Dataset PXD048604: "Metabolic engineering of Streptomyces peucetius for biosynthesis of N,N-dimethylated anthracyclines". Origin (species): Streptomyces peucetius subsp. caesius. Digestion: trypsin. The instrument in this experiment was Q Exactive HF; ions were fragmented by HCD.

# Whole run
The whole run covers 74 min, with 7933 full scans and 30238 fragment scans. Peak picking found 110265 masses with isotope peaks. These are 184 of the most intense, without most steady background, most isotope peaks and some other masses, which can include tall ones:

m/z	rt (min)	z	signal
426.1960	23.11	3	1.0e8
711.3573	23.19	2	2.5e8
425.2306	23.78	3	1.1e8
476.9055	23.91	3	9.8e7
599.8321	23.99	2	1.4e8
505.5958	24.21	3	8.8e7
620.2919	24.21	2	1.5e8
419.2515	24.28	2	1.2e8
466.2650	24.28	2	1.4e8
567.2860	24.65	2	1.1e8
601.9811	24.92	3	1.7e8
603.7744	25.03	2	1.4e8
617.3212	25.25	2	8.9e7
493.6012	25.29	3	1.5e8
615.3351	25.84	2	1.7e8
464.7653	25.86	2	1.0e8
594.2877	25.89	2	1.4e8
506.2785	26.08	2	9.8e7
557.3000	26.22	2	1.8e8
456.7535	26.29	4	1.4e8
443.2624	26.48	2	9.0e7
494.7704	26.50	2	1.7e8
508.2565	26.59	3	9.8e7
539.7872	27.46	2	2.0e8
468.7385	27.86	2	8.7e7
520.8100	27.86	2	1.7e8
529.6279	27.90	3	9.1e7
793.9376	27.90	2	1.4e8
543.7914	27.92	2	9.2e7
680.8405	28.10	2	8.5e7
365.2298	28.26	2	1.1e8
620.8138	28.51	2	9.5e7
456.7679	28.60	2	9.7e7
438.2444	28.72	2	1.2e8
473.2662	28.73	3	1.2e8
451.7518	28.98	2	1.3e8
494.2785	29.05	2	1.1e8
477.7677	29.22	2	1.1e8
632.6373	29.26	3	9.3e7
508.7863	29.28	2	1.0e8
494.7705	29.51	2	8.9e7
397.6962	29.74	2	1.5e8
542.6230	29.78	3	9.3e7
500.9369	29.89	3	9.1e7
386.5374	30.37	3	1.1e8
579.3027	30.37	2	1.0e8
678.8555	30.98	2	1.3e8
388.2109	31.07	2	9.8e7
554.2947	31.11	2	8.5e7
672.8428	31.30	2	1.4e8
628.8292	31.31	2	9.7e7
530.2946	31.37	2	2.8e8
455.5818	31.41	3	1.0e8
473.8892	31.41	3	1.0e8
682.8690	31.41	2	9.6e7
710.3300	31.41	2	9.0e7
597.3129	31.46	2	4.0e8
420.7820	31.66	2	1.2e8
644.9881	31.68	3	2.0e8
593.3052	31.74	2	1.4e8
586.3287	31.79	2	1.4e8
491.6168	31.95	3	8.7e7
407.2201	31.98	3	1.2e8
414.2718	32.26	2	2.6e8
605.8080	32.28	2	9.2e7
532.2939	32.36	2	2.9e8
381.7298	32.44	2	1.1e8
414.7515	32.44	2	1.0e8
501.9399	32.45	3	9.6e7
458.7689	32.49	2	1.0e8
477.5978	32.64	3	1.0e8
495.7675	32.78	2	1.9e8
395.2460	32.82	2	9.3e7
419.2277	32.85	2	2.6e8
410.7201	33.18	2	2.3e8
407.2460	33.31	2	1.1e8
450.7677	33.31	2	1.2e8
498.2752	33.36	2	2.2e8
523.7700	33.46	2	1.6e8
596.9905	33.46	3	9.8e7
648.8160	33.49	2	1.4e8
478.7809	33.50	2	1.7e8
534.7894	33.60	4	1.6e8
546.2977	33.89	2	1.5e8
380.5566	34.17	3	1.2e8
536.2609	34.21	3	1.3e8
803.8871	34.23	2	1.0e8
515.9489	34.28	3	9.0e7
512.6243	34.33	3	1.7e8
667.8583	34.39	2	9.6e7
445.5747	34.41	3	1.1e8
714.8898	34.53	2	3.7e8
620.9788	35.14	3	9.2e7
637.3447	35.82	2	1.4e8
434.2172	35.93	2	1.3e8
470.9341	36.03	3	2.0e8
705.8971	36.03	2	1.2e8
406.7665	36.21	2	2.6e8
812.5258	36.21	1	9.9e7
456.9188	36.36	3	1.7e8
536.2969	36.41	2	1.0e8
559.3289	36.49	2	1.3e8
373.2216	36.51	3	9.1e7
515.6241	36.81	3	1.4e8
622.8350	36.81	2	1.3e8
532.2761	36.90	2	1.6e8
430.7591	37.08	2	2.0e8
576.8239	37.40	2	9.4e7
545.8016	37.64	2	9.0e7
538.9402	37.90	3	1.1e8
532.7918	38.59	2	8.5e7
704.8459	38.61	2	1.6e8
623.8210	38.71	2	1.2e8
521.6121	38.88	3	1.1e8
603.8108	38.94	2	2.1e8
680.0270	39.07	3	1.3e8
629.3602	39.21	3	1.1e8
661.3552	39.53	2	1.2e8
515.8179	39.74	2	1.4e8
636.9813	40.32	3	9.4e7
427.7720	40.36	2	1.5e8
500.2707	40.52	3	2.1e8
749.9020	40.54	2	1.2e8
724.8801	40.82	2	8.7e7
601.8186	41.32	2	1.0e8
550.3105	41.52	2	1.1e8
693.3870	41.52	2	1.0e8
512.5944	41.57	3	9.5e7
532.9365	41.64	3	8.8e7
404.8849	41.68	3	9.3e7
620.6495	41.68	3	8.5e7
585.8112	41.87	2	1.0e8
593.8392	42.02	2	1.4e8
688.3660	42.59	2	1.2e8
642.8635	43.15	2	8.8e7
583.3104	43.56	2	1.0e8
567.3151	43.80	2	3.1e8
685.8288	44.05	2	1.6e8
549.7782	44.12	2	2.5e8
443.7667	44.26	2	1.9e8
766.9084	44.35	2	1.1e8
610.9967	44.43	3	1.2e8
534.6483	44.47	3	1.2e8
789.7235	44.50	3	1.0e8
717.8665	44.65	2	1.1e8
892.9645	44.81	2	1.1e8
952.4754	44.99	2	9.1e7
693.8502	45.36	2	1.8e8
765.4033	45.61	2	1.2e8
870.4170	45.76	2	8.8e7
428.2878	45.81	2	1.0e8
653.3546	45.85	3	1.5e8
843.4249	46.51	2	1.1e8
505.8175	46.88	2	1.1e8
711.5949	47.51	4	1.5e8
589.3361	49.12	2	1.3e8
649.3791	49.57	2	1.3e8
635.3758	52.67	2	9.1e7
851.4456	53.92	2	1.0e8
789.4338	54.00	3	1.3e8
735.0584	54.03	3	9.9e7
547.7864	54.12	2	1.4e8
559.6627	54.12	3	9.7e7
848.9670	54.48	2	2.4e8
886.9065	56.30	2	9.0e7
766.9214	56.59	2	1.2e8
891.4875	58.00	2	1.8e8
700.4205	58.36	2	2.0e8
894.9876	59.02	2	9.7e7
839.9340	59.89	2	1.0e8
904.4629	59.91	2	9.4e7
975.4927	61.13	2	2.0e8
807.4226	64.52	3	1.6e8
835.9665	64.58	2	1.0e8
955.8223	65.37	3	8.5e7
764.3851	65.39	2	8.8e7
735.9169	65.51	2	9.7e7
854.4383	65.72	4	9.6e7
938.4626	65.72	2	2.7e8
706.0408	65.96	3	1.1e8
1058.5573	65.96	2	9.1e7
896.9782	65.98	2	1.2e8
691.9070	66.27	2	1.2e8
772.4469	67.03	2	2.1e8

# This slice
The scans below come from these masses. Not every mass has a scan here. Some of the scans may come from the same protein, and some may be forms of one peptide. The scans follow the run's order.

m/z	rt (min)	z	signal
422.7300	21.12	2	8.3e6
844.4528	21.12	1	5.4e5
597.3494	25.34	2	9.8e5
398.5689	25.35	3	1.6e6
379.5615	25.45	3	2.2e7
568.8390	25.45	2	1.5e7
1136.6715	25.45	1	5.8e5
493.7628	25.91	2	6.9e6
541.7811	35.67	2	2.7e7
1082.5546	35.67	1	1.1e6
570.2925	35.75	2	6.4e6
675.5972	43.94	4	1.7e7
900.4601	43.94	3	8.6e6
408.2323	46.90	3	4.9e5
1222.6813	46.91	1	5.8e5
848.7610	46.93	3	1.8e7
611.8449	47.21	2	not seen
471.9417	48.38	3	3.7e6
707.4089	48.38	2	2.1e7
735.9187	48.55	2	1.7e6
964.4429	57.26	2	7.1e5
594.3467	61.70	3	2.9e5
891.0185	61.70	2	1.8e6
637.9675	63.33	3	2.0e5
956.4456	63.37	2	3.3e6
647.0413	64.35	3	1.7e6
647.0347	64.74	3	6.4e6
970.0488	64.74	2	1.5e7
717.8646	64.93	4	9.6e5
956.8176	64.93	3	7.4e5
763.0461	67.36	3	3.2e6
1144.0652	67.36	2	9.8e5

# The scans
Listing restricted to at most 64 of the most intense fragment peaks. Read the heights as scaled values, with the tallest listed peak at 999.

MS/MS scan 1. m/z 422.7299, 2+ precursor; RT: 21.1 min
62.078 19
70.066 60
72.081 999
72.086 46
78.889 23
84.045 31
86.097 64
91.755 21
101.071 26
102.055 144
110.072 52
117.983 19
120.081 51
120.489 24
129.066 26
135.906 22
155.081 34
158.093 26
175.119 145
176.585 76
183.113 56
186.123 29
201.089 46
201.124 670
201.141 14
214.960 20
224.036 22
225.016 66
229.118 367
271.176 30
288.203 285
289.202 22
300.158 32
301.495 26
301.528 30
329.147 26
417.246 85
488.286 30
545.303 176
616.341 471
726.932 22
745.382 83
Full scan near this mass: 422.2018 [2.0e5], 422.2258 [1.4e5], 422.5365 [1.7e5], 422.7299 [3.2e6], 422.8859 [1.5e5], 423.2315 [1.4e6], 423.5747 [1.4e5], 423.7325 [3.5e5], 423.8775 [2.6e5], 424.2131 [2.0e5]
Matched peaks:
| m/z | ion |
|---|---|
| 175.12 | y1 +R |
| 288.20 | y2 +I |
| 417.25 | y3 +E |
| 488.29 | y4 +A |
| 545.30 | y5 +G |
| 616.34 | y6 +A |
| 745.38 | y7 +E |
| 229.12 | b2 +VE |
| 300.16 | b3 +A |
| 158.09 | y1-NH3 |
| 271.18 | y2-NH3 |
| 201.12 | a2 |
| 101.07 | int AG-CO |
| 129.07 | int AG |
| 201.09 | int EA |
| 329.15 | int EAGA |
| 72.08 | Imm-V |
| 84.05 | Imm-E-H2O |
| 86.10 | Imm-L/I |
| 102.06 | Imm-E |
What it could be:
  VEAGAEIR, near certain
Source protein: Mannose-1-phosphate guanyltransferase (OGH68_05600, A0ABY6IHB4)

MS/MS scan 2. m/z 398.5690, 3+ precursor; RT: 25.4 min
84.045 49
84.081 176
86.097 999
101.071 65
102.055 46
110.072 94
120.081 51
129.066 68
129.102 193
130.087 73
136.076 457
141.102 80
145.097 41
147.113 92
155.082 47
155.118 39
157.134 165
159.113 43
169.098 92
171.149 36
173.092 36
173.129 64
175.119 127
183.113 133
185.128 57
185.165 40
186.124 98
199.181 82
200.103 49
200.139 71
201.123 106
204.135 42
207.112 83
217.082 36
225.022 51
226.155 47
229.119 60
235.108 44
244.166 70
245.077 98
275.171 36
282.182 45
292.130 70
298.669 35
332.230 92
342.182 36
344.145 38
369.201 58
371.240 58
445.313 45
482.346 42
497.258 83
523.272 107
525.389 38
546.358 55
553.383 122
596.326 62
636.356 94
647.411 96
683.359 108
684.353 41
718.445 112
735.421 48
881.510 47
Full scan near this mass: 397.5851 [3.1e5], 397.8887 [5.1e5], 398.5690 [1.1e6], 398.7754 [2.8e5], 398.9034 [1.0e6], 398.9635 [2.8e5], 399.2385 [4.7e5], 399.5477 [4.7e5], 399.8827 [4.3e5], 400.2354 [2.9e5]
Matched peaks:
| m/z | ion |
|---|---|
| 147.11 | y1 +K |
| 332.23 | y2 +K(cam) |
| 445.31 | y3 +L |
| 546.36 | y4 +T |
| 647.41 | y5 +T |
| 718.45 | y6 +A |
| 881.51 | y7 +Y |
| 185.13 | b2 +LA |
| 129.10 | y1-H2O |
| 130.09 | y1-NH3 |
| 157.13 | a2 |
| 200.10 | int AGA |
| 292.13 | int GAY |
| 84.08 | Imm-K-NH3 |
| 86.10 | Imm-L/I |
| 136.08 | Imm-Y |
What it could be:
  LAGAYATTLK(cam)K, likely
Source protein: Mannose-1-phosphate guanyltransferase (OGH68_05600, A0ABY6IHB4), if the peptide is right

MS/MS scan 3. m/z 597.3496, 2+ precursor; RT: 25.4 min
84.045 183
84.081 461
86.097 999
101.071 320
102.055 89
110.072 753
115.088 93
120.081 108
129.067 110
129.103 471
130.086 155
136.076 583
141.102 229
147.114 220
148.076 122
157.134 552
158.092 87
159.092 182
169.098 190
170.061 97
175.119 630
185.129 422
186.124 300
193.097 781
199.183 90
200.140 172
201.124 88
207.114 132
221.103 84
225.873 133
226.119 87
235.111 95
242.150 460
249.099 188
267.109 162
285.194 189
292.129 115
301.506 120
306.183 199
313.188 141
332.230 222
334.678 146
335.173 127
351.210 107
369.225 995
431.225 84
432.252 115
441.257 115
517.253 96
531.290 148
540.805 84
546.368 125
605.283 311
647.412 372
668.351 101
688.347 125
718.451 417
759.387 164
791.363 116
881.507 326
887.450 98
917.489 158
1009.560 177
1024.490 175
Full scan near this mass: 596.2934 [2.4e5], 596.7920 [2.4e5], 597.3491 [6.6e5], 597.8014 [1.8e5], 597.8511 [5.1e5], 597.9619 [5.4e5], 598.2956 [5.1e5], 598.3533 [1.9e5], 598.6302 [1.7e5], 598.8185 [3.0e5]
Matched peaks:
| m/z | ion |
|---|---|
| 147.11 | y1 +K |
| 332.23 | y2 +K(cam) |
| 546.37 | y4 +TL |
| 647.41 | y5 +T |
| 718.45 | y6 +A |
| 881.51 | y7 +Y |
| 441.26 | y7²⁺ |
| 1009.56 | y9 +GA |
| 540.81 | y10²⁺ +A |
| 185.13 | b2 +LA |
| 242.15 | b3 +G |
| 313.19 | b4 +A |
| 129.10 | y1-H2O |
| 130.09 | y1-NH3 |
| 351.21 | y6-NH3²⁺ |
| 432.25 | y7-H2O²⁺ |
| 157.13 | a2 |
| 285.19 | a4 |
| 292.13 | int GAY |
| 84.08 | Imm-K-NH3 |
| 86.10 | Imm-L/I |
| 136.08 | Imm-Y |
What it could be:
  LAGAYATTLK(cam)K, very likely
Source protein: Mannose-1-phosphate guanyltransferase (OGH68_05600, A0ABY6IHB4)

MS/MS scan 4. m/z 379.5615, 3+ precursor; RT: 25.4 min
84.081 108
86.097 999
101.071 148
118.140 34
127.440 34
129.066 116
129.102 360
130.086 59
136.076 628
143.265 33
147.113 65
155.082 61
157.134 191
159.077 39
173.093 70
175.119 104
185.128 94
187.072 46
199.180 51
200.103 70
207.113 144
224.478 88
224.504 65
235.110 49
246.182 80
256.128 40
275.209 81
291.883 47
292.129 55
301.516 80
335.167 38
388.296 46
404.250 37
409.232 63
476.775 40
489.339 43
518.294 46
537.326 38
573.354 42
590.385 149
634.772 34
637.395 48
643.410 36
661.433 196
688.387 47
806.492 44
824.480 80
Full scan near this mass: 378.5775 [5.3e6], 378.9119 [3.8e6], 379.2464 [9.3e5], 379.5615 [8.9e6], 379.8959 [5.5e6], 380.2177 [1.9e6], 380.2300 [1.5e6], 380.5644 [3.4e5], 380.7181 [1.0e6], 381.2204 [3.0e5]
Relative to scan 3, the neutral mass is about 57.02 Da lighter. Shared peaks include that scan's b2 and y1. Moved by the same mass: scan 3's y2 to 275.21, y4 to 489.34, y5 to 590.39, y6 to 661.43, y7 to 824.48.
Matched peaks:
| m/z | ion |
|---|---|
| 147.11 | y1 +K |
| 275.21 | y2 +K |
| 388.30 | y3 +L |
| 489.34 | y4 +T |
| 590.39 | y5 +T |
| 661.43 | y6 +A |
| 824.48 | y7 +Y |
| 476.78 | y9²⁺ +GA |
| 185.13 | b2 +LA |
| 129.10 | y1-H2O |
| 130.09 | y1-NH3 |
| 573.35 | y5-NH3 |
| 643.41 | y6-H2O |
| 806.49 | y7-H2O |
| 157.13 | a2 |
| 101.07 | int AG-CO |
| 129.07 | int AG |
| 155.08 | int AT-H2O |
| 173.09 | int AT |
| 200.10 | int AGA |
| 207.11 | int AY-CO |
| 235.11 | int AY |
| 292.13 | int GAY |
| 84.08 | Imm-K-NH3 |
| 86.10 | Imm-L/I |
| 136.08 | Imm-Y |
What it could be:
  LAGAYATTLKK, near certain
Source protein: Mannose-1-phosphate guanyltransferase (OGH68_05600, A0ABY6IHB4)

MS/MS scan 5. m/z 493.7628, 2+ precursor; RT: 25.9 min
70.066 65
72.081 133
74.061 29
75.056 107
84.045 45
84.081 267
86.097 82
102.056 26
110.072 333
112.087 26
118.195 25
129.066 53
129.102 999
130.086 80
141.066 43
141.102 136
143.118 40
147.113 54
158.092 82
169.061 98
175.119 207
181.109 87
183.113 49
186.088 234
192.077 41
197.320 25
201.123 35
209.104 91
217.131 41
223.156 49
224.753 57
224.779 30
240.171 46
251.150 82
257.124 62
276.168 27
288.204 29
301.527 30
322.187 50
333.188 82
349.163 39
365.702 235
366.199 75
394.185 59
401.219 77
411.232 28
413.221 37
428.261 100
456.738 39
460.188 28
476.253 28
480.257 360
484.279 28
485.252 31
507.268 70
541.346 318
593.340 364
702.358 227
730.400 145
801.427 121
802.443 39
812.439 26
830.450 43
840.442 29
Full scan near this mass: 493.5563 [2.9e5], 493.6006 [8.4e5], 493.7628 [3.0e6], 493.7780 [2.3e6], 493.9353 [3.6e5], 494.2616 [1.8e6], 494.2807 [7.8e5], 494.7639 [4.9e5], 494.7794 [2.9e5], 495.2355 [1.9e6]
Matched peaks:
| m/z | ion |
|---|---|
| 175.12 | y1 +R |
| 276.17 | y2 +T |
| 333.19 | y3 +G |
| 480.26 | y4 +F |
| 593.34 | y5 +L |
| 730.40 | y6 +H |
| 365.70 | y6²⁺ |
| 401.22 | y7²⁺ +A |
| 186.09 | b2 +GQ |
| 257.12 | b3 +A |
| 394.19 | b4 +H |
| 507.27 | b5 +L |
| 456.74 | y8-NH3²⁺ |
| 169.06 | b2-NH3 |
| 158.09 | a2 |
| 485.25 | parent-NH3²⁺ |
| 181.11 | int AH-CO |
| 209.10 | int AH |
| 223.16 | int HL-CO |
| 251.15 | int HL |
| 322.19 | int AHL |
| 74.06 | Imm-T |
| 84.05 | Imm-Q-NH3 |
| 86.10 | Imm-L/I |
| 110.07 | Imm-H |
| 112.09 | Imm-R-NH3 |
What it could be:
  GQAHLFGTR, near certain
Source protein: Mannose-1-phosphate guanyltransferase (OGH68_05600, A0ABY6IHB4)

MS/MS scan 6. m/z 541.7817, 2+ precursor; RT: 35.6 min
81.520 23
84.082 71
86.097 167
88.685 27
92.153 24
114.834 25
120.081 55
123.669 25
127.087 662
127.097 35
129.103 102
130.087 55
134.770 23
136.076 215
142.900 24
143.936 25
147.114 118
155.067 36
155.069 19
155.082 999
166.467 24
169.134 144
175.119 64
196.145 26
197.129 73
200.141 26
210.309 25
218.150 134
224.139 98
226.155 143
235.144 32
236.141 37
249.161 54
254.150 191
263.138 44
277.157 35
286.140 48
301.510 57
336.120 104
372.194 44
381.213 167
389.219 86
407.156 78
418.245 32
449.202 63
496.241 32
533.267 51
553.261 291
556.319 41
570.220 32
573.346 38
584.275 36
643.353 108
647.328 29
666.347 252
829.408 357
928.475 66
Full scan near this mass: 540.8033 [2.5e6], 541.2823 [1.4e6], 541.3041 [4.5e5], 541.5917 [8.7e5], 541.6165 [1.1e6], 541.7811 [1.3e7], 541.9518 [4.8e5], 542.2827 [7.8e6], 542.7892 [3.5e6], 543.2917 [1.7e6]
Matched peaks:
| m/z | ion |
|---|---|
| 147.11 | y1 +K |
| 218.15 | y2 +A |
| 381.21 | y3 +Y |
| 496.24 | y4 +D |
| 553.26 | y5 +G |
| 666.35 | y6 +I |
| 829.41 | y7 +Y |
| 928.48 | y8 +V |
| 155.08 | b2 +GP |
| 254.15 | b3 +V |
| 129.10 | y1-H2O |
| 130.09 | y1-NH3 |
| 200.14 | y2-H2O |
| 236.14 | b3-H2O |
| 127.09 | a2 |
| 226.16 | a3 |
| 533.27 | parent-NH3²⁺ |
| 169.13 | int PV-CO |
| 197.13 | int PV |
| 235.14 | int VY-CO |
| 249.16 | int YI-CO |
| 263.14 | int VY |
| 277.16 | int YI |
| 286.14 | int IGD |
| 336.12 | int GDY |
| 407.16 | int GDYA |
| 449.20 | int YIGD |
| 84.08 | Imm-K-NH3 |
| 86.10 | Imm-L/I |
| 136.08 | Imm-Y |
What it could be:
  GPVYIGDYAK, near certain
Source protein: Mannose-1-phosphate guanyltransferase (OGH68_05600, A0ABY6IHB4)

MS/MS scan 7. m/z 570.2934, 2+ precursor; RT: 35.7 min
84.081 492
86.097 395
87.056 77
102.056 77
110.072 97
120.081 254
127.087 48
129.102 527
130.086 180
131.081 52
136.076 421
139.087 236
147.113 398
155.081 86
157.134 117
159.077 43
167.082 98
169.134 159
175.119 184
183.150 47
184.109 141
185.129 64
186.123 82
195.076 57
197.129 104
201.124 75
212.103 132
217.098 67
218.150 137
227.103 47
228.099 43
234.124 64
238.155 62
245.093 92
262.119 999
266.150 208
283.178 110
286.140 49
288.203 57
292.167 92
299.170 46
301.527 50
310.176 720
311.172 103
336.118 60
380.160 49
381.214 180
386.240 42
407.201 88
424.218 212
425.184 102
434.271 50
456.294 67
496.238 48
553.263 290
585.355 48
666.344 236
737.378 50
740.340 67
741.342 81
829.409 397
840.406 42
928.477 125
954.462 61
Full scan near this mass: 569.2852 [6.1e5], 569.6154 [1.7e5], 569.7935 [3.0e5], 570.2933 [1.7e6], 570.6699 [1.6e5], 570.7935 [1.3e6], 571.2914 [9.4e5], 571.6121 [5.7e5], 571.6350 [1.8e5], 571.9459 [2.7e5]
Matched peaks: nothing assigned
What it could be: none found

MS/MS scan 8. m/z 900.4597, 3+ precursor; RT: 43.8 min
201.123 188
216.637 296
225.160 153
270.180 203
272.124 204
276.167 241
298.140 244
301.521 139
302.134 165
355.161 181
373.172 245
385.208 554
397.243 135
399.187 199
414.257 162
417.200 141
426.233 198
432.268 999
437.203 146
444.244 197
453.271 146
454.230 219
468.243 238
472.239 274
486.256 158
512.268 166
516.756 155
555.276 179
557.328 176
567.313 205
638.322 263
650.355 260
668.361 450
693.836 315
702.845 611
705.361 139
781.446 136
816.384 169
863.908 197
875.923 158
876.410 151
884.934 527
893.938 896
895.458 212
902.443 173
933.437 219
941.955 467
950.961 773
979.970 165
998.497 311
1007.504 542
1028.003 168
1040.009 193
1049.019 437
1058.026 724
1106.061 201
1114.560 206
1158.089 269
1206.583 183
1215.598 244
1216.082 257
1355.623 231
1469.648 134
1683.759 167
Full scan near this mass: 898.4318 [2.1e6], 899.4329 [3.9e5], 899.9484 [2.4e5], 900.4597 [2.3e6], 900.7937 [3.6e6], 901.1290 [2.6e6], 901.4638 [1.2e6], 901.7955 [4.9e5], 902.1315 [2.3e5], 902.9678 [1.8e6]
Matched peaks:
| m/z | ion |
|---|---|
| 432.27 | y3 +TRR |
| 216.64 | y3²⁺ |
| 705.36 | y6 +SAD |
| 516.76 | y9²⁺ +PTE |
| 638.32 | y11²⁺ +SR |
| 702.85 | y12²⁺ +E |
| 893.94 | y16²⁺ |
| 950.96 | y17²⁺ +N |
| 1007.50 | y18²⁺ +I |
| 1058.03 | y19²⁺ +T |
| 1114.56 | y20²⁺ +L |
| 1158.09 | y21²⁺ +S |
| 1215.60 | y22²⁺ +D |
| 270.18 | b3 +LGV |
| 385.21 | b4 +D |
| 472.24 | b5 +S |
| 414.26 | y3-H2O |
| 693.84 | y12-H2O²⁺ |
| 884.93 | y16-H2O²⁺ |
| 941.96 | y17-H2O²⁺ |
| 998.50 | y18-H2O²⁺ |
| 1049.02 | y19-H2O²⁺ |
| 1106.06 | y20-NH3²⁺ |
| 1206.58 | y22-H2O²⁺ |
| 454.23 | b5-H2O |
| 567.31 | b6-H2O |
| 668.36 | b7-H2O |
| 781.45 | b8-H2O |
| 444.24 | a5 |
| 201.12 | int SL |
| 272.12 | int GVD |
| 302.13 | int VDS |
| 417.20 | int DSLT |
| 426.23 | int TINP |
What it could be:
  LGVDSLTINPGLDESRPTESADTRR, near certain
Source protein: Mannose-1-phosphate guanyltransferase (OGH68_05600, A0ABY6IHB4)

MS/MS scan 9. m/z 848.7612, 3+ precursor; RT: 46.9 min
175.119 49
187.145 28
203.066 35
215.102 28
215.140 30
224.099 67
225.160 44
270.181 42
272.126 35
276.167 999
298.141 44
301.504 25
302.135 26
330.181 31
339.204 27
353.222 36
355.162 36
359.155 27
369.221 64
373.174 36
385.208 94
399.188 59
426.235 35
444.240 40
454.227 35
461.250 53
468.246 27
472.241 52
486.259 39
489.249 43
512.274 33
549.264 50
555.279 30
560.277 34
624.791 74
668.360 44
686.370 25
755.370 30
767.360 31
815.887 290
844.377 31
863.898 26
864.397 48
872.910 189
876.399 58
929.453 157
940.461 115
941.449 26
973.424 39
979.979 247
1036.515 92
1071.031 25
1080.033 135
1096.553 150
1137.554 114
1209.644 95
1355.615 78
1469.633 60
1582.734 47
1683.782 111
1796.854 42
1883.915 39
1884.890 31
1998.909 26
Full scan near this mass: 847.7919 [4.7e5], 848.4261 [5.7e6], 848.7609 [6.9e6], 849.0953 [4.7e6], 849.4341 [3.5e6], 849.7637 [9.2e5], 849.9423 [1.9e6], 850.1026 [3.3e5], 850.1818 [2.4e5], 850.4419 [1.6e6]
Matched peaks:
| m/z | ion |
|---|---|
| 175.12 | y1 +R |
| 276.17 | y2 +T |
| 549.26 | y5 +SAD |
| 876.40 | y8 +PTE |
| 560.28 | y10²⁺ +SR |
| 624.79 | y11²⁺ +E |
| 767.36 | y14²⁺ +GLD |
| 815.89 | y15²⁺ +P |
| 872.91 | y16²⁺ +N |
| 929.45 | y17²⁺ +I |
| 979.98 | y18²⁺ +T |
| 1036.52 | y19²⁺ +L |
| 1080.03 | y20²⁺ +S |
| 1137.55 | y21²⁺ +D |
| 270.18 | b3 +LGV |
| 385.21 | b4 +D |
| 472.24 | b5 +S |
| 686.37 | b7 +LT |
| 863.90 | y16-H2O²⁺ |
| 864.40 | y16-NH3²⁺ |
| 1071.03 | y20-H2O²⁺ |
| 454.23 | b5-H2O |
| 668.36 | b7-H2O |
| 187.15 | int LT-CO |
| 203.07 | int DS |
| 215.10 | int VD |
| 215.14 | int LT |
| 272.13 | int GVD |
| 302.14 | int VDS |
| 359.16 | int GVDS |
| 426.24 | int TINP |
What it could be:
  LGVDSLTINPGLDESRPTESADTR with an M+1 precursor, near certain
Source protein: Mannose-1-phosphate guanyltransferase (OGH68_05600, A0ABY6IHB4)

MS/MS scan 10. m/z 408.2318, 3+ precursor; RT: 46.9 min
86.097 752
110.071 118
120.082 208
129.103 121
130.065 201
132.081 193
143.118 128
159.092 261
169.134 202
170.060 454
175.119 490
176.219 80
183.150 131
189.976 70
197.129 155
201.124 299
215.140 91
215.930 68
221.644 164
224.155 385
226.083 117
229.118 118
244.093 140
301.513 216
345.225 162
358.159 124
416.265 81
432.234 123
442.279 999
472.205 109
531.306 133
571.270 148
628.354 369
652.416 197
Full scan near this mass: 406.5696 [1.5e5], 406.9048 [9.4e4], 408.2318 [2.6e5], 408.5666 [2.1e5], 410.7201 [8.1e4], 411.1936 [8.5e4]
Matched peaks:
| m/z | ion |
|---|---|
| 175.12 | y1 +R |
| 345.23 | y3 +VA |
| 442.28 | y4 +P |
| 221.64 | y4²⁺ |
| 652.42 | y6 +PL |
| 229.12 | b2 +DL |
| 358.16 | b3 +E |
| 472.21 | b4 +N |
| 571.27 | b5 +V |
| 201.12 | a2 |
| 169.13 | int VP-CO |
| 197.13 | int VP |
| 226.08 | int EN-H2O |
| 244.09 | int EN |
| 86.10 | Imm-L/I |
What it could be:
  DLENVPLPVAR, near certain
Source protein: Mannose-1-phosphate guanyltransferase (OGH68_05600, A0ABY6IHB4)

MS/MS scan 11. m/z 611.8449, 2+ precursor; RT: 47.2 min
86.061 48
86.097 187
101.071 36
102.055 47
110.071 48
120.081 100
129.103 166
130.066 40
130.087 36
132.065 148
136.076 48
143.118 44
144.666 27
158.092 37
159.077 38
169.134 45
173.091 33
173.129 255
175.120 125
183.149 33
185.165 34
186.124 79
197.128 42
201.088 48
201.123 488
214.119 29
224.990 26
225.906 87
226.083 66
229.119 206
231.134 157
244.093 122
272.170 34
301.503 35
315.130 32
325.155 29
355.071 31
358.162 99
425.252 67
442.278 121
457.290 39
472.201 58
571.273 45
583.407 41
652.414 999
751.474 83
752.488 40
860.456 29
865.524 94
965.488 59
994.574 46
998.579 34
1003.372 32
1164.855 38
The same neutral mass as scan 10, at another charge and at about the same time. Recurring here: scan 10's b2, b3, b4, b5, y1, y4 and y6.
Matched peaks:
| m/z | ion |
|---|---|
| 175.12 | y1 +R |
| 442.28 | y4 +PVA |
| 652.41 | y6 +PL |
| 865.52 | y8 +NV |
| 994.57 | y9 +E |
| 229.12 | b2 +DL |
| 358.16 | b3 +E |
| 472.20 | b4 +N |
| 571.27 | b5 +V |
| 158.09 | y1-NH3 |
| 425.25 | y4-NH3 |
| 860.46 | b8-H2O |
| 201.12 | a2 |
| 169.13 | int VP-CO |
| 186.12 | int NV-CO |
| 197.13 | int VP |
| 214.12 | int NV |
| 226.08 | int EN-H2O |
| 244.09 | int EN |
| 86.10 | Imm-L/I |
| 102.06 | Imm-E |
What it could be:
  DLENVPLPVAR, near certain
Source protein: Mannose-1-phosphate guanyltransferase (OGH68_05600, A0ABY6IHB4)

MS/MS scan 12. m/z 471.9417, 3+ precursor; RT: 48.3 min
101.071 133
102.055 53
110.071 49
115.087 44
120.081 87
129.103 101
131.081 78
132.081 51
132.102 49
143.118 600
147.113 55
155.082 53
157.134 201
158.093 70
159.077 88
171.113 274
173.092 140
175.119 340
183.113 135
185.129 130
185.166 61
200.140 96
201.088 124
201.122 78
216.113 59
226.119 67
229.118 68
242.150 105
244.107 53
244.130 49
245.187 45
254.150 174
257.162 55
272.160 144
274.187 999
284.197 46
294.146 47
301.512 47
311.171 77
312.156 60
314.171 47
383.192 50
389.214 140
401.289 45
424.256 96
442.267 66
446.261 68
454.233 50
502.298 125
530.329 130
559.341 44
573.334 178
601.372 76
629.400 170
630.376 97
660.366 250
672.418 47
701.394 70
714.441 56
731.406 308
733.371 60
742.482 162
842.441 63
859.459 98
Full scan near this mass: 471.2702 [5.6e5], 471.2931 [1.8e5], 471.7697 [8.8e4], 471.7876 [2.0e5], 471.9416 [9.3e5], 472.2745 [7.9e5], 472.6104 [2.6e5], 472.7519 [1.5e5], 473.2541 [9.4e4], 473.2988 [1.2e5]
Matched peaks:
| m/z | ion |
|---|---|
| 175.12 | y1 +R |
| 274.19 | y2 +V |
| 389.21 | y3 +D |
| 502.30 | y4 +I |
| 573.33 | y5 +A |
| 660.37 | y6 +S |
| 731.41 | y7 +A |
| 859.46 | y8 +Q |
| 171.11 | b2 +AV |
| 284.20 | b3 +I |
| 442.27 | b5 +SA |
| 158.09 | y1-NH3 |
| 257.16 | y2-NH3 |
| 842.44 | y8-NH3 |
| 424.26 | b5-H2O |
| 143.12 | a2 |
| 131.08 | int SA-CO |
| 157.13 | int AL-CO |
| 159.08 | int SA |
| 183.11 | int IS-H2O |
| 185.13 | int AL |
| 201.12 | int IS |
| 229.12 | int ID |
| 242.15 | int LQ |
| 254.15 | int ISA-H2O |
| 272.16 | int ISA |
| 101.07 | Imm-Q |
What it could be:
  AVISALQASAIDVR, near certain
Source protein: Mannose-1-phosphate guanyltransferase (OGH68_05600, A0ABY6IHB4)

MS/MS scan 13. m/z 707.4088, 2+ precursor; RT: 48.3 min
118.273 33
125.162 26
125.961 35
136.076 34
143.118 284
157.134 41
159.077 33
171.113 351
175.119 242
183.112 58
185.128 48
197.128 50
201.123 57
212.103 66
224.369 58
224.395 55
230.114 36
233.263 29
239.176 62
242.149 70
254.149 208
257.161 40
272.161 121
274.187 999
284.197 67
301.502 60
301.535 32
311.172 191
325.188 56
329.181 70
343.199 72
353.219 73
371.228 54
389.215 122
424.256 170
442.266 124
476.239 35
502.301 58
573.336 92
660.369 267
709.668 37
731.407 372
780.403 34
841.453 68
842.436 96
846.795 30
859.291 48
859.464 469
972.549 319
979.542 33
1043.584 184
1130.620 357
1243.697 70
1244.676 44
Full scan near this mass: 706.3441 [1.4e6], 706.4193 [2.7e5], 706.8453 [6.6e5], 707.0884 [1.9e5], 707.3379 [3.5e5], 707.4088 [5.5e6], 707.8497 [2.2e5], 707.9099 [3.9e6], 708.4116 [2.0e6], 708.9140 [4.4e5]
The same neutral mass as scan 12, at another charge and at about the same time. Recurring here: that scan's y1, y2, y3, y4, y5, y6, y7 and y8.
Matched peaks:
| m/z | ion |
|---|---|
| 175.12 | y1 +R |
| 274.19 | y2 +V |
| 389.22 | y3 +D |
| 502.30 | y4 +I |
| 573.34 | y5 +A |
| 660.37 | y6 +S |
| 731.41 | y7 +A |
| 859.46 | y8 +Q |
| 972.55 | y9 +L |
| 1043.58 | y10 +A |
| 1130.62 | y11 +S |
| 1243.70 | y12 +I |
| 171.11 | b2 +AV |
| 284.20 | b3 +I |
| 371.23 | b4 +S |
| 442.27 | b5 +A |
| 257.16 | y2-NH3 |
| 841.45 | y8-H2O |
| 842.44 | y8-NH3 |
| 353.22 | b4-H2O |
| 424.26 | b5-H2O |
| 143.12 | a2 |
| 157.13 | int AL-CO |
| 159.08 | int SA |
| 183.11 | int IS-H2O |
| 185.13 | int AL |
| 201.12 | int IS |
| 212.10 | int ASA-H2O |
| 230.11 | int ASA |
| 242.15 | int LQ |
| 254.15 | int ISA-H2O |
| 272.16 | int ISA |
| 343.20 | int ASAI |
What it could be:
  AVISALQASAIDVR, near certain
Source protein: Mannose-1-phosphate guanyltransferase (OGH68_05600, A0ABY6IHB4)

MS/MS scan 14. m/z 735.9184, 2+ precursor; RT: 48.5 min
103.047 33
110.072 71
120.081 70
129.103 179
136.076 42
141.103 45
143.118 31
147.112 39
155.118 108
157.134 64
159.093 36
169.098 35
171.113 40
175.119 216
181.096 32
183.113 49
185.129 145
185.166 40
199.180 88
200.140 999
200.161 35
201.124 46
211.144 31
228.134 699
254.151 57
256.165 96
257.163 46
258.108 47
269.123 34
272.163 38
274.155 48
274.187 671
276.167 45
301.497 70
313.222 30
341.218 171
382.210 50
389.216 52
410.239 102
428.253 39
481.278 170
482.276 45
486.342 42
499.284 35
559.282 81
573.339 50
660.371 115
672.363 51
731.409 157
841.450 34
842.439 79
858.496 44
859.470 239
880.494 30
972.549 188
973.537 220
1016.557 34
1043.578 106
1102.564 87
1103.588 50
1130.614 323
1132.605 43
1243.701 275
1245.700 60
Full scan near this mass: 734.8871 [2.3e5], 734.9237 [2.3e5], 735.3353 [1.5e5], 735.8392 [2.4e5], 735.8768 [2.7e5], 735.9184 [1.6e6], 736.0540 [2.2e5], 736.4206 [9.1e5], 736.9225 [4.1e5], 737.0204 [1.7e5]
Relative to scan 12, this peptide measures about 57.02 Da heavier. The peaks in common include that scan's y1, y2, y3, y5, y6, y7 and y8. Shifted by that mass: that scan's b2 to 228.13, b3 to 341.22, b5 to 499.28.
Matched peaks:
| m/z | ion |
|---|---|
| 175.12 | y1 +R |
| 274.19 | y2 +V |
| 389.22 | y3 +D |
| 573.34 | y5 +AI |
| 660.37 | y6 +S |
| 731.41 | y7 +A |
| 859.47 | y8 +Q |
| 972.55 | y9 +L |
| 1043.58 | y10 +A |
| 1130.61 | y11 +S |
| 1243.70 | y12 +I |
| 228.13 | b2 +(cam)-AV |
| 341.22 | b3 +I |
| 428.25 | b4 +S |
| 499.28 | b5 +A |
| 257.16 | y2-NH3 |
| 841.45 | y8-H2O |
| 842.44 | y8-NH3 |
| 410.24 | b4-H2O |
| 481.28 | b5-H2O |
| 880.49 | b9-H2O |
| 200.14 | a2 |
| 313.22 | a3 |
| 157.13 | int AL-CO |
| 183.11 | int IS-H2O |
| 185.13 | int AL |
| 201.12 | int IS |
What it could be:
  (cam)-AVISALQASAIDVR, likely
Source protein: Mannose-1-phosphate guanyltransferase (OGH68_05600, A0ABY6IHB4), if the peptide is right

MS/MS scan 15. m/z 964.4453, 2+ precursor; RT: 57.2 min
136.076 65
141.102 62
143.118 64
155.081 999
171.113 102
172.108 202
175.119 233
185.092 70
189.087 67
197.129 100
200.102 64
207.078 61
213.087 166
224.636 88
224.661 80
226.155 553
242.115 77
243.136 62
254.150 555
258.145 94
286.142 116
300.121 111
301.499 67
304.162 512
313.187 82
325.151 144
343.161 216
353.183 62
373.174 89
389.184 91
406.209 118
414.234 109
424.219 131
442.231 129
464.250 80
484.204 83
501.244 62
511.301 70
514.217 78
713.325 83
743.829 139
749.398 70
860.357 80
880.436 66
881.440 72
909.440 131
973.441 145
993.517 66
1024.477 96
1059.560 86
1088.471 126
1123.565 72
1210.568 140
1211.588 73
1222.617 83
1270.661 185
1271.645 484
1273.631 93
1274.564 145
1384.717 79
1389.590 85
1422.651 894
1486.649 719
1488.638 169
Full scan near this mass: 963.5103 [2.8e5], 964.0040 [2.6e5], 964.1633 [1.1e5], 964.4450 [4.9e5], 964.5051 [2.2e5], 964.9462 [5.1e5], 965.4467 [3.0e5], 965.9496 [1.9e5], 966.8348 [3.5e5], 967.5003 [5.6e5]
Matched peaks:
| m/z | ion |
|---|---|
| 175.12 | y1 +R |
| 304.16 | y2 +E |
| 713.33 | y5 +FFD |
| 860.36 | y6 +M(ox) |
| 973.44 | y7 +I |
| 1088.47 | y8 +D |
| 1274.56 | y10 +SV |
| 1389.59 | y11 +D |
| 1486.65 | y12 +P |
| 743.83 | y12²⁺ |
| 189.09 | b2 +TS |
| 286.14 | b3 +P |
| 343.16 | b4 +G |
| 442.23 | b5 +V |
| 909.44 | y7-CH4SO |
| 1024.48 | y8-CH4SO |
| 1210.57 | y10-CH4SO |
| 1422.65 | y12-CH4SO |
| 325.15 | b4-H2O |
| 424.22 | b5-H2O |
| 258.15 | a3 |
| 414.23 | a5 |
| 242.12 | int SPG |
| 254.15 | int PGV |
| 300.12 | int PDS |
| 514.22 | int PDSVD |
What it could be:
  TSPGVPDSVDIM(ox)FFDER, near certain
Source protein: Mannose-1-phosphate guanyltransferase (OGH68_05600, A0ABY6IHB4)

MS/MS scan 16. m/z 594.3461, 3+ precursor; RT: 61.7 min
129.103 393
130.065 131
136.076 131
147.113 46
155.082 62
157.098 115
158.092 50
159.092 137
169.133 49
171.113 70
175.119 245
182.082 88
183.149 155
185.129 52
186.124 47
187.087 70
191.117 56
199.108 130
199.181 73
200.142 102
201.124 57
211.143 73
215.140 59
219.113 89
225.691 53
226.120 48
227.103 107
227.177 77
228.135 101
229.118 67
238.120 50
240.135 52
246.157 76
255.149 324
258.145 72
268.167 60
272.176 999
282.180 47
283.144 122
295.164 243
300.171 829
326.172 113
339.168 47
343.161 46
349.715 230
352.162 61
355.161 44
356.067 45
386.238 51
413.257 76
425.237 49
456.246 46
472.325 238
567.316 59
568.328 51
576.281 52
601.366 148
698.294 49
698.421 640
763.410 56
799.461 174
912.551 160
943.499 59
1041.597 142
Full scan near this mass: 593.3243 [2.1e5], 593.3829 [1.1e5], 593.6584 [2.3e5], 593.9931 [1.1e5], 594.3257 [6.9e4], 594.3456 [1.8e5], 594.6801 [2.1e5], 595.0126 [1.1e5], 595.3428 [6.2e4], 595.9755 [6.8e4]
Matched peaks:
| m/z | ion |
|---|---|
| 175.12 | y1 +R |
| 472.33 | y4 +VVV |
| 601.37 | y5 +E |
| 698.42 | y6 +P |
| 349.72 | y6²⁺ |
| 799.46 | y7 +T |
| 912.55 | y8 +I |
| 1041.60 | y9 +E |
| 157.10 | b2 +GV |
| 158.09 | y1-NH3 |
| 226.12 | b3-H2O |
| 283.14 | b4-H2O |
| 129.10 | a2 |
| 240.14 | int SGI-H2O |
| 258.15 | int SGI |
| 326.17 | int PEV |
| 343.16 | int NVE |
| 425.24 | int PEVV |
| 456.25 | int LNVE |
What it could be:
  GVSGILNVEITPEVVVR, near certain
Source protein: Mannose-1-phosphate guanyltransferase (OGH68_05600, A0ABY6IHB4)

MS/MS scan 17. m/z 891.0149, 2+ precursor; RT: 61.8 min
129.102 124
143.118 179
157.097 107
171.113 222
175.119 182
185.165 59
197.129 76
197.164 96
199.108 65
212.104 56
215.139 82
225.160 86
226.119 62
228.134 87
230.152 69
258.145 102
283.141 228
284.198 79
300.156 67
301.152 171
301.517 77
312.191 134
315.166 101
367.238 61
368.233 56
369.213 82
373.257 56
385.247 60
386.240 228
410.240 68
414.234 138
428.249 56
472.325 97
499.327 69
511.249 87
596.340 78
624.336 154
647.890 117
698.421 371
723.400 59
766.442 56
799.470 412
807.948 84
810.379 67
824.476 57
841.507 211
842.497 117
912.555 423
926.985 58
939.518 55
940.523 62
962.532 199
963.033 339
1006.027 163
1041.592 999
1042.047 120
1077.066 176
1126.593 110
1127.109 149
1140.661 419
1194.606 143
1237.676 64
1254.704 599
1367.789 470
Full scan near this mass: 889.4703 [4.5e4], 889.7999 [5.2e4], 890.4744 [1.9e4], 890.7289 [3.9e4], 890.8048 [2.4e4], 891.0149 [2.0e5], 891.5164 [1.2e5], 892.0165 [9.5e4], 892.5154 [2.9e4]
The same neutral mass as scan 16, at another charge and at about the same time. The peaks in common include scan 16's b2, y1, y4, y6, y7, y8 and y9.
Matched peaks:
| m/z | ion |
|---|---|
| 175.12 | y1 +R |
| 373.26 | y3 +VV |
| 472.33 | y4 +V |
| 698.42 | y6 +PE |
| 799.47 | y7 +T |
| 912.56 | y8 +I |
| 1041.59 | y9 +E |
| 1140.66 | y10 +V |
| 1254.70 | y11 +N |
| 1367.79 | y12 +L |
| 157.10 | b2 +GV |
| 301.15 | b4 +SG |
| 414.23 | b5 +I |
| 1237.68 | y11-NH3 |
| 226.12 | b3-H2O |
| 283.14 | b4-H2O |
| 624.34 | b7-NH3 |
| 723.40 | b8-NH3 |
| 129.10 | a2 |
| 386.24 | a5 |
| 143.12 | int GI-CO |
| 171.11 | int GI |
| 197.13 | int IT-H2O |
| 199.11 | int TP |
| 215.14 | int IT |
| 228.13 | int LN |
| 258.15 | int SGI |
| 284.20 | int GIL |
| 312.19 | int ITP |
What it could be:
  GVSGILNVEITPEVVVR, near certain
Source protein: Mannose-1-phosphate guanyltransferase (OGH68_05600, A0ABY6IHB4)

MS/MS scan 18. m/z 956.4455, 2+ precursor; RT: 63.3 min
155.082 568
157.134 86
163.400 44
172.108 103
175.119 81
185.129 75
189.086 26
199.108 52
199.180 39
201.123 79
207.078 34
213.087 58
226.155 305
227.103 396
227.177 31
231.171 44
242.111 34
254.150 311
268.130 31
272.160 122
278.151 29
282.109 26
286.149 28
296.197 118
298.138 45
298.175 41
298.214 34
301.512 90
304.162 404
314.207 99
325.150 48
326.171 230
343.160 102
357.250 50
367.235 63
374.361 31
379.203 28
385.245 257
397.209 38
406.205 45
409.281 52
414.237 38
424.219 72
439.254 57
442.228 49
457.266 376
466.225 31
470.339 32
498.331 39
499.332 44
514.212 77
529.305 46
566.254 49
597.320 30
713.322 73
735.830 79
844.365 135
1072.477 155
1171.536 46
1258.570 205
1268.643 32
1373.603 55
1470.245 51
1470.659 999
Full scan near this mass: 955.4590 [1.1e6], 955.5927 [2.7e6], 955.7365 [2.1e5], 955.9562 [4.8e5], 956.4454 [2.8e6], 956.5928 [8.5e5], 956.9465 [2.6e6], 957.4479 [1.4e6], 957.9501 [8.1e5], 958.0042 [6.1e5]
Relative to scan 15, this peptide measures about 16.00 Da lighter. Recurring here: that scan's b2, b4, b5, y1, y2 and y5. Moved by the same mass: scan 15's y6 to 844.37, y8 to 1072.48, y10 to 1258.57, y11 to 1373.60, y12 to 1470.66.
Matched peaks:
| m/z | ion |
|---|---|
| 175.12 | y1 +R |
| 304.16 | y2 +E |
| 566.25 | y4 +FD |
| 713.32 | y5 +F |
| 844.37 | y6 +M |
| 1072.48 | y8 +DI |
| 1171.54 | y9 +V |
| 1258.57 | y10 +S |
| 1373.60 | y11 +D |
| 1470.66 | y12 +P |
| 735.83 | y12²⁺ |
| 189.09 | b2 +TS |
| 343.16 | b4 +PG |
| 442.23 | b5 +V |
| 286.15 | y2-H2O |
| 268.13 | b3-H2O |
| 325.15 | b4-H2O |
| 424.22 | b5-H2O |
| 242.11 | int SPG |
| 254.15 | int PGV |
| 466.23 | int PGVPD |
| 514.21 | int PDSVD |
What it could be:
  TSPGVPDSVDIMFFDER, near certain
Source protein: Mannose-1-phosphate guanyltransferase (OGH68_05600, A0ABY6IHB4)

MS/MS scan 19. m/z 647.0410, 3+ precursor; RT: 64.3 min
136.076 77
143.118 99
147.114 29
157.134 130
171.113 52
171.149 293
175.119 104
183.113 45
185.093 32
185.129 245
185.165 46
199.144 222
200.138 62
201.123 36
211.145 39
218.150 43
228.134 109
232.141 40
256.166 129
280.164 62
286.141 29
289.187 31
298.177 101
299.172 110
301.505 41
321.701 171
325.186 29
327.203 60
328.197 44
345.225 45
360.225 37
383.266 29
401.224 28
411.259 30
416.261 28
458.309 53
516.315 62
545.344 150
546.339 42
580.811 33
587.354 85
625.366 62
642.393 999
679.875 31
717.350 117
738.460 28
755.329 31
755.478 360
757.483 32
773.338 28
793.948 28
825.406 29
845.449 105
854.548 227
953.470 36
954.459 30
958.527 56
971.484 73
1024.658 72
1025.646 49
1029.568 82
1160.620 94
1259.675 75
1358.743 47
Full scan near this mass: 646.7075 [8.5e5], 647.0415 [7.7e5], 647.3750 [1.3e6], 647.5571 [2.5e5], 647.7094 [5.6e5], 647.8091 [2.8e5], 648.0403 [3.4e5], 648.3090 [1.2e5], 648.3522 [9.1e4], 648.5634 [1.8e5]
Matched peaks:
| m/z | ion |
|---|---|
| 175.12 | y1 +R |
| 232.14 | y2 +G |
| 345.23 | y3 +L |
| 458.31 | y4 +L |
| 545.34 | y5 +S |
| 642.39 | y6 +P |
| 321.70 | y6²⁺ |
| 755.48 | y7 +L |
| 854.55 | y8 +V |
| 1024.66 | y10 +GL |
| 199.14 | b2 +VV |
| 971.48 | b11 |
| 328.20 | y3-NH3 |
| 625.37 | y6-NH3 |
| 825.41 | b9-H2O |
| 953.47 | b11-H2O |
| 954.46 | b11-NH3 |
| 171.15 | a2 |
| 143.12 | int GL-CO |
| 171.11 | int GL |
| 183.11 | int SL-H2O |
| 185.09 | int PS |
| 201.12 | int SL |
| 211.15 | int LP |
| 280.16 | int LPS-H2O |
| 298.18 | int LPS |
| 383.27 | int GLVL |
| 411.26 | int LPSL |
What it could be:
  VVIDASNGSAGLVLPSLLGR with an M+1 precursor, near certain
Source protein: Mannose-1-phosphate guanyltransferase (OGH68_05600, A0ABY6IHB4)

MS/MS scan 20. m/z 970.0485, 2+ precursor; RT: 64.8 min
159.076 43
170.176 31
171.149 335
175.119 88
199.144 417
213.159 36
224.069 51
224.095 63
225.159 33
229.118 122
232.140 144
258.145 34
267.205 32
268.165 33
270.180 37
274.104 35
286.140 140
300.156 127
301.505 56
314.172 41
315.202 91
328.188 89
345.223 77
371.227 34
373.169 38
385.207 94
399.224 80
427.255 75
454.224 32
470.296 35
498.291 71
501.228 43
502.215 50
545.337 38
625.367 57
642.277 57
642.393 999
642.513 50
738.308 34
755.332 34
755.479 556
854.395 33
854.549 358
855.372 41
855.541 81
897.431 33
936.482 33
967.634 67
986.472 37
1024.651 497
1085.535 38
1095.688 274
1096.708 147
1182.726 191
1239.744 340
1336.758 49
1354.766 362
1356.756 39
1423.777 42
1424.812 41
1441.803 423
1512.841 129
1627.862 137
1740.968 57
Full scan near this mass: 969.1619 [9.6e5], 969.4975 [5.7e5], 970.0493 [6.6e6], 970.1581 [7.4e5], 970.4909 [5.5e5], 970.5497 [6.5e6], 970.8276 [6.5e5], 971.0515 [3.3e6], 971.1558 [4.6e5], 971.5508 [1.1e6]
Matched peaks:
| m/z | ion |
|---|---|
| 175.12 | y1 +R |
| 232.14 | y2 +G |
| 345.22 | y3 +L |
| 545.34 | y5 +SL |
| 642.39 | y6 +P |
| 755.48 | y7 +L |
| 854.55 | y8 +V |
| 967.63 | y9 +L |
| 1024.65 | y10 +G |
| 1095.69 | y11 +A |
| 1182.73 | y12 +S |
| 1239.74 | y13 +G |
| 1354.77 | y14 +N(deam) |
| 1441.80 | y15 +S |
| 1512.84 | y16 +A |
| 1627.86 | y17 +D |
| 1740.97 | y18 +I |
| 199.14 | b2 +VV |
| 427.26 | b4 +ID |
| 498.29 | b5 +A |
| 1085.54 | b12 |
| 625.37 | y6-NH3 |
| 1336.76 | y14-H2O |
| 1423.78 | y15-H2O |
| 897.43 | b10-H2O |
| 171.15 | a2 |
| 470.30 | a5 |
| 159.08 | int AS |
| 213.16 | int VI |
| 229.12 | int ID |
| 270.18 | int GLV |
| 274.10 | int DAS |
| 300.16 | int IDA |
| 328.19 | int VID |
| 371.23 | int SLLG |
| 399.22 | int VIDA |
What it could be:
  VVIDASN(deam)GSAGLVLPSLLGR, near certain
Source protein: Mannose-1-phosphate guanyltransferase (OGH68_05600, A0ABY6IHB4)

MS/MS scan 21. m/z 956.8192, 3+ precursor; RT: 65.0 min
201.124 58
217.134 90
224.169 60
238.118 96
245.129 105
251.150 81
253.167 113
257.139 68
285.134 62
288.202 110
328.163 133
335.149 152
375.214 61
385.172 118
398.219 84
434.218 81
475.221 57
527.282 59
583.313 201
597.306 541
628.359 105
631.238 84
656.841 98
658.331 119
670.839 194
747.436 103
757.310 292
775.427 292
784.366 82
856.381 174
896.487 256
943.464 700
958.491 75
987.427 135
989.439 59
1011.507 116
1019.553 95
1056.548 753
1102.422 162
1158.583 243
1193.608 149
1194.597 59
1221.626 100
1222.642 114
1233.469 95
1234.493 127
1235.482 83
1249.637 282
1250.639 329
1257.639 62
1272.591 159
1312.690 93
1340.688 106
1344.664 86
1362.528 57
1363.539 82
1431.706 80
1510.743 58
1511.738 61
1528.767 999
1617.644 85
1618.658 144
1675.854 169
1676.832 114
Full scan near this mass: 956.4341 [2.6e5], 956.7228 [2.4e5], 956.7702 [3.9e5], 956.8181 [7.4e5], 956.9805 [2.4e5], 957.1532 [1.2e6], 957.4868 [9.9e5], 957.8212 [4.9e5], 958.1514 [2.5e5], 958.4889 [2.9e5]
Matched peaks:
| m/z | ion |
|---|---|
| 288.20 | y2 +LR |
| 896.49 | y8 |
| 1011.51 | y9 +D |
| 1158.58 | y10 +F |
| 1257.64 | y11 +V |
| 1344.66 | y12 +S |
| 1431.71 | y13 +S |
| 1528.77 | y14 +P |
| 1675.85 | y15 +F |
| 375.21 | b3 +RAF |
| 658.33 | b6 +PGE |
| 943.46 | b9 +IGD |
| 1056.55 | b10 +L |
| 1193.61 | b11 +H |
| 597.31 | b11²⁺ |
| 1340.69 | b12 +F |
| 670.84 | b12²⁺ |
| 1510.74 | y14-H2O |
| 1511.74 | y14-NH3 |
| 201.12 | int SL |
| 217.13 | int FP-CO |
| 245.13 | int FP |
| 251.15 | int LH |
| 257.14 | int HF-CO |
| 285.13 | int HF |
| 398.22 | int LHF |
What it could be:
  RAFPGEIGDLHFPSSVFDSYTGSLLR, near certain
Source protein: Mannose-1-phosphate guanyltransferase (OGH68_05600, A0ABY6IHB4)

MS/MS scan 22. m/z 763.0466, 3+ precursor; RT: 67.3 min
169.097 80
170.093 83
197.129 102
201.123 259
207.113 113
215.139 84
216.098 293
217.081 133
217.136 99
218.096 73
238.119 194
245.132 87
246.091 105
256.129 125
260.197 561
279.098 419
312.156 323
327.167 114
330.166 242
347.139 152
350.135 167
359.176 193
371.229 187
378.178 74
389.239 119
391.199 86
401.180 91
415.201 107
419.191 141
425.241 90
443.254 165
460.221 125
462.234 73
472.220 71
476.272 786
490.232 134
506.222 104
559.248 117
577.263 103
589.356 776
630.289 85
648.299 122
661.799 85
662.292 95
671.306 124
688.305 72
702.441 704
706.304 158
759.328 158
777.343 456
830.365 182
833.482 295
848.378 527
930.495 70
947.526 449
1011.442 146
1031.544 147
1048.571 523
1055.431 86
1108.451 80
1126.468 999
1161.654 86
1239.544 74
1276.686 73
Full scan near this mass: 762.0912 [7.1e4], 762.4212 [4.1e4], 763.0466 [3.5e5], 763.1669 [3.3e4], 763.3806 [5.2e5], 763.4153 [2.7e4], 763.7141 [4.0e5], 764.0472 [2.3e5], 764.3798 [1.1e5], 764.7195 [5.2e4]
Matched peaks:
| m/z | ion |
|---|---|
| 260.20 | y2 +IK |
| 389.24 | y3 +E |
| 476.27 | y4 +S |
| 589.36 | y5 +I |
| 702.44 | y6 +I |
| 833.48 | y7 +M |
| 947.53 | y8 +N |
| 1048.57 | y9 +T |
| 1161.65 | y10 +I |
| 1276.69 | y11 +D |
| 169.10 | b2 +AP |
| 327.17 | b4 +GT |
| 490.23 | b5 +Y |
| 577.26 | b6 +S |
| 648.30 | b7 +A |
| 777.34 | b8 +E |
| 848.38 | b9 +A |
| 1011.44 | b10 +Y |
| 1126.47 | b11 +D |
| 1239.54 | b12 +I |
| 371.23 | y3-H2O |
| 930.50 | y8-NH3 |
| 1031.54 | y9-NH3 |
| 472.22 | b5-H2O |
| 559.25 | b6-H2O |
| 630.29 | b7-H2O |
| 759.33 | b8-H2O |
| 830.37 | b9-H2O |
| 1108.45 | b11-H2O |
| 462.23 | a5 |
| 197.13 | int IT-H2O |
| 201.12 | int IS |
| 215.14 | int IT |
| 216.10 | int TN |
| 217.08 | int SE |
| 217.14 | int MI-CO |
| 218.10 | int NM-CO |
| 238.12 | int PGT-H2O |
| 245.13 | int MI |
| 246.09 | int NM |
| 256.13 | int PGT |
| 279.10 | int YD |
| 312.16 | int DIT-H2O |
| 330.17 | int DIT |
| 347.14 | int TNM |
| 350.14 | int AYD |
| 359.18 | int NMI |
| 419.19 | int PGTY |
| 460.22 | int ITNM |
| 506.22 | int PGTYS |
What it could be:
  APGTYSAEAYDITNMIISEIK, very likely

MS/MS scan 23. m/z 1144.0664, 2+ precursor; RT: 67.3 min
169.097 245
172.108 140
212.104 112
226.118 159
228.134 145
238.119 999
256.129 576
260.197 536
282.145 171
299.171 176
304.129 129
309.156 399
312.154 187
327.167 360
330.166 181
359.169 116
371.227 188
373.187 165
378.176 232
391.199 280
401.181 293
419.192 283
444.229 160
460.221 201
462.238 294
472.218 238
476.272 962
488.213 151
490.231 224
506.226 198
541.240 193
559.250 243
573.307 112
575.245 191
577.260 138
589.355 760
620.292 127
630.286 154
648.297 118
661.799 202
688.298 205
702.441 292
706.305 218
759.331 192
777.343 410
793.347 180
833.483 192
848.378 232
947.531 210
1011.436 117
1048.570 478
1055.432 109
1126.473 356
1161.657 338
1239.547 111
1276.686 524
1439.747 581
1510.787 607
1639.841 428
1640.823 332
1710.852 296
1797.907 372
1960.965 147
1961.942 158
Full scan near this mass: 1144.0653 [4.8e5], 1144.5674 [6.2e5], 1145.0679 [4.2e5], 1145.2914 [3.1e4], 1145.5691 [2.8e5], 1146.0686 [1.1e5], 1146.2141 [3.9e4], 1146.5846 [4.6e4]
Same neutral mass as scan 22, in a different charge state and at about the same time. The peaks in common include that scan's y4, y5, y6, y7, y8, y9, y10 and y11.
Matched peaks:
| m/z | ion |
|---|---|
| 260.20 | y2 +IK |
| 476.27 | y4 +SE |
| 589.36 | y5 +I |
| 702.44 | y6 +I |
| 833.48 | y7 +M |
| 947.53 | y8 +N |
| 1048.57 | y9 +T |
| 1161.66 | y10 +I |
| 1276.69 | y11 +D |
| 1439.75 | y12 +Y |
| 1510.79 | y13 +A |
| 1639.84 | y14 +E |
| 1710.85 | y15 +A |
| 1797.91 | y16 +S |
| 1960.97 | y17 +Y |
| 169.10 | b2 +AP |
| 226.12 | b3 +G |
| 327.17 | b4 +T |
| 490.23 | b5 +Y |
| 577.26 | b6 +S |
| 648.30 | b7 +A |
| 777.34 | b8 +E |
| 848.38 | b9 +A |
| 1011.44 | b10 +Y |
| 1126.47 | b11 +D |
| 1239.55 | b12 +I |
| 371.23 | y3-H2O |
| 309.16 | b4-H2O |
| 472.22 | b5-H2O |
| 559.25 | b6-H2O |
| 630.29 | b7-H2O |
| 759.33 | b8-H2O |
| 299.17 | a4 |
| 462.24 | a5 |
| 238.12 | int PGT-H2O |
| 256.13 | int PGT |
| 312.15 | int DIT-H2O |
| 330.17 | int DIT |
| 419.19 | int PGTY |
| 460.22 | int ITNM |
| 506.23 | int PGTYS |
What it could be:
  APGTYSAEAYDITNMIISEIK, near certain

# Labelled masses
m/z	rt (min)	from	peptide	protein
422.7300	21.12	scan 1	VEAGAEIR	Mannose-1-phosphate guanyltransferase (A0ABY6IHB4)
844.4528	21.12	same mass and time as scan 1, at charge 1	VEAGAEIR	Mannose-1-phosphate guanyltransferase (A0ABY6IHB4)
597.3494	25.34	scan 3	LAGAYATTLK(cam)K	Mannose-1-phosphate guanyltransferase (A0ABY6IHB4)
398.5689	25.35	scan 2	LAGAYATTLK(cam)K (uncertain)	Mannose-1-phosphate guanyltransferase (A0ABY6IHB4), if the peptide is right
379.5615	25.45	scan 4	LAGAYATTLKK	Mannose-1-phosphate guanyltransferase (A0ABY6IHB4)
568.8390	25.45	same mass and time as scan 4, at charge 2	LAGAYATTLKK	Mannose-1-phosphate guanyltransferase (A0ABY6IHB4)
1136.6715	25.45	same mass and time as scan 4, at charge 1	LAGAYATTLKK	Mannose-1-phosphate guanyltransferase (A0ABY6IHB4)
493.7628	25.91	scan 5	GQAHLFGTR	Mannose-1-phosphate guanyltransferase (A0ABY6IHB4)
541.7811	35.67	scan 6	GPVYIGDYAK	Mannose-1-phosphate guanyltransferase (A0ABY6IHB4)
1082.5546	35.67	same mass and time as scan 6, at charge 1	GPVYIGDYAK	Mannose-1-phosphate guanyltransferase (A0ABY6IHB4)
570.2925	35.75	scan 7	unassigned	-
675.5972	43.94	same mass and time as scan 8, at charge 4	LGVDSLTINPGLDESRPTESADTRR	Mannose-1-phosphate guanyltransferase (A0ABY6IHB4)
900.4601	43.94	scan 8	LGVDSLTINPGLDESRPTESADTRR	Mannose-1-phosphate guanyltransferase (A0ABY6IHB4)
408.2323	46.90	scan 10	DLENVPLPVAR	Mannose-1-phosphate guanyltransferase (A0ABY6IHB4)
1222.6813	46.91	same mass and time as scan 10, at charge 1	DLENVPLPVAR	Mannose-1-phosphate guanyltransferase (A0ABY6IHB4)
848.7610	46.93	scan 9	LGVDSLTINPGLDESRPTESADTR with an M+1 precursor	Mannose-1-phosphate guanyltransferase (A0ABY6IHB4)
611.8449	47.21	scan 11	DLENVPLPVAR	Mannose-1-phosphate guanyltransferase (A0ABY6IHB4)
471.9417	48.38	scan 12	AVISALQASAIDVR	Mannose-1-phosphate guanyltransferase (A0ABY6IHB4)
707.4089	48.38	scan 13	AVISALQASAIDVR	Mannose-1-phosphate guanyltransferase (A0ABY6IHB4)
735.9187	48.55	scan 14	(cam)-AVISALQASAIDVR (uncertain)	Mannose-1-phosphate guanyltransferase (A0ABY6IHB4), if the peptide is right
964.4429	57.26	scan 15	TSPGVPDSVDIM(ox)FFDER	Mannose-1-phosphate guanyltransferase (A0ABY6IHB4)
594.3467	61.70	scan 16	GVSGILNVEITPEVVVR	Mannose-1-phosphate guanyltransferase (A0ABY6IHB4)
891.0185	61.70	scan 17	GVSGILNVEITPEVVVR	Mannose-1-phosphate guanyltransferase (A0ABY6IHB4)
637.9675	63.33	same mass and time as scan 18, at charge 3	TSPGVPDSVDIMFFDER	Mannose-1-phosphate guanyltransferase (A0ABY6IHB4)
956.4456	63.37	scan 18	TSPGVPDSVDIMFFDER	Mannose-1-phosphate guanyltransferase (A0ABY6IHB4)
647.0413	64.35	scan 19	VVIDASNGSAGLVLPSLLGR with an M+1 precursor	Mannose-1-phosphate guanyltransferase (A0ABY6IHB4)
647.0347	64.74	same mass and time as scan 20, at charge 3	VVIDASN(deam)GSAGLVLPSLLGR	Mannose-1-phosphate guanyltransferase (A0ABY6IHB4)
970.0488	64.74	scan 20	VVIDASN(deam)GSAGLVLPSLLGR	Mannose-1-phosphate guanyltransferase (A0ABY6IHB4)
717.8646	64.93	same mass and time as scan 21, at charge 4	RAFPGEIGDLHFPSSVFDSYTGSLLR	Mannose-1-phosphate guanyltransferase (A0ABY6IHB4)
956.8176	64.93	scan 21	RAFPGEIGDLHFPSSVFDSYTGSLLR	Mannose-1-phosphate guanyltransferase (A0ABY6IHB4)
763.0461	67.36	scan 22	APGTYSAEAYDITNMIISEIK	-
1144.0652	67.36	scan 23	APGTYSAEAYDITNMIISEIK	-

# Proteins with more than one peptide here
- Scans 1, 3, 4, 5, 6, 8, 9, 10, 11, 12, 13, 15, 16, 17, 18, 19, 20 and 21: 12 peptides of Mannose-1-phosphate guanyltransferase (OGH68_05600, A0ABY6IHB4). These scans cover residues 4-21, 118-154, 174-198, 213-229, 252-277 and 291-335 of its 569 residues. Scans 2 and 14 may belong here too.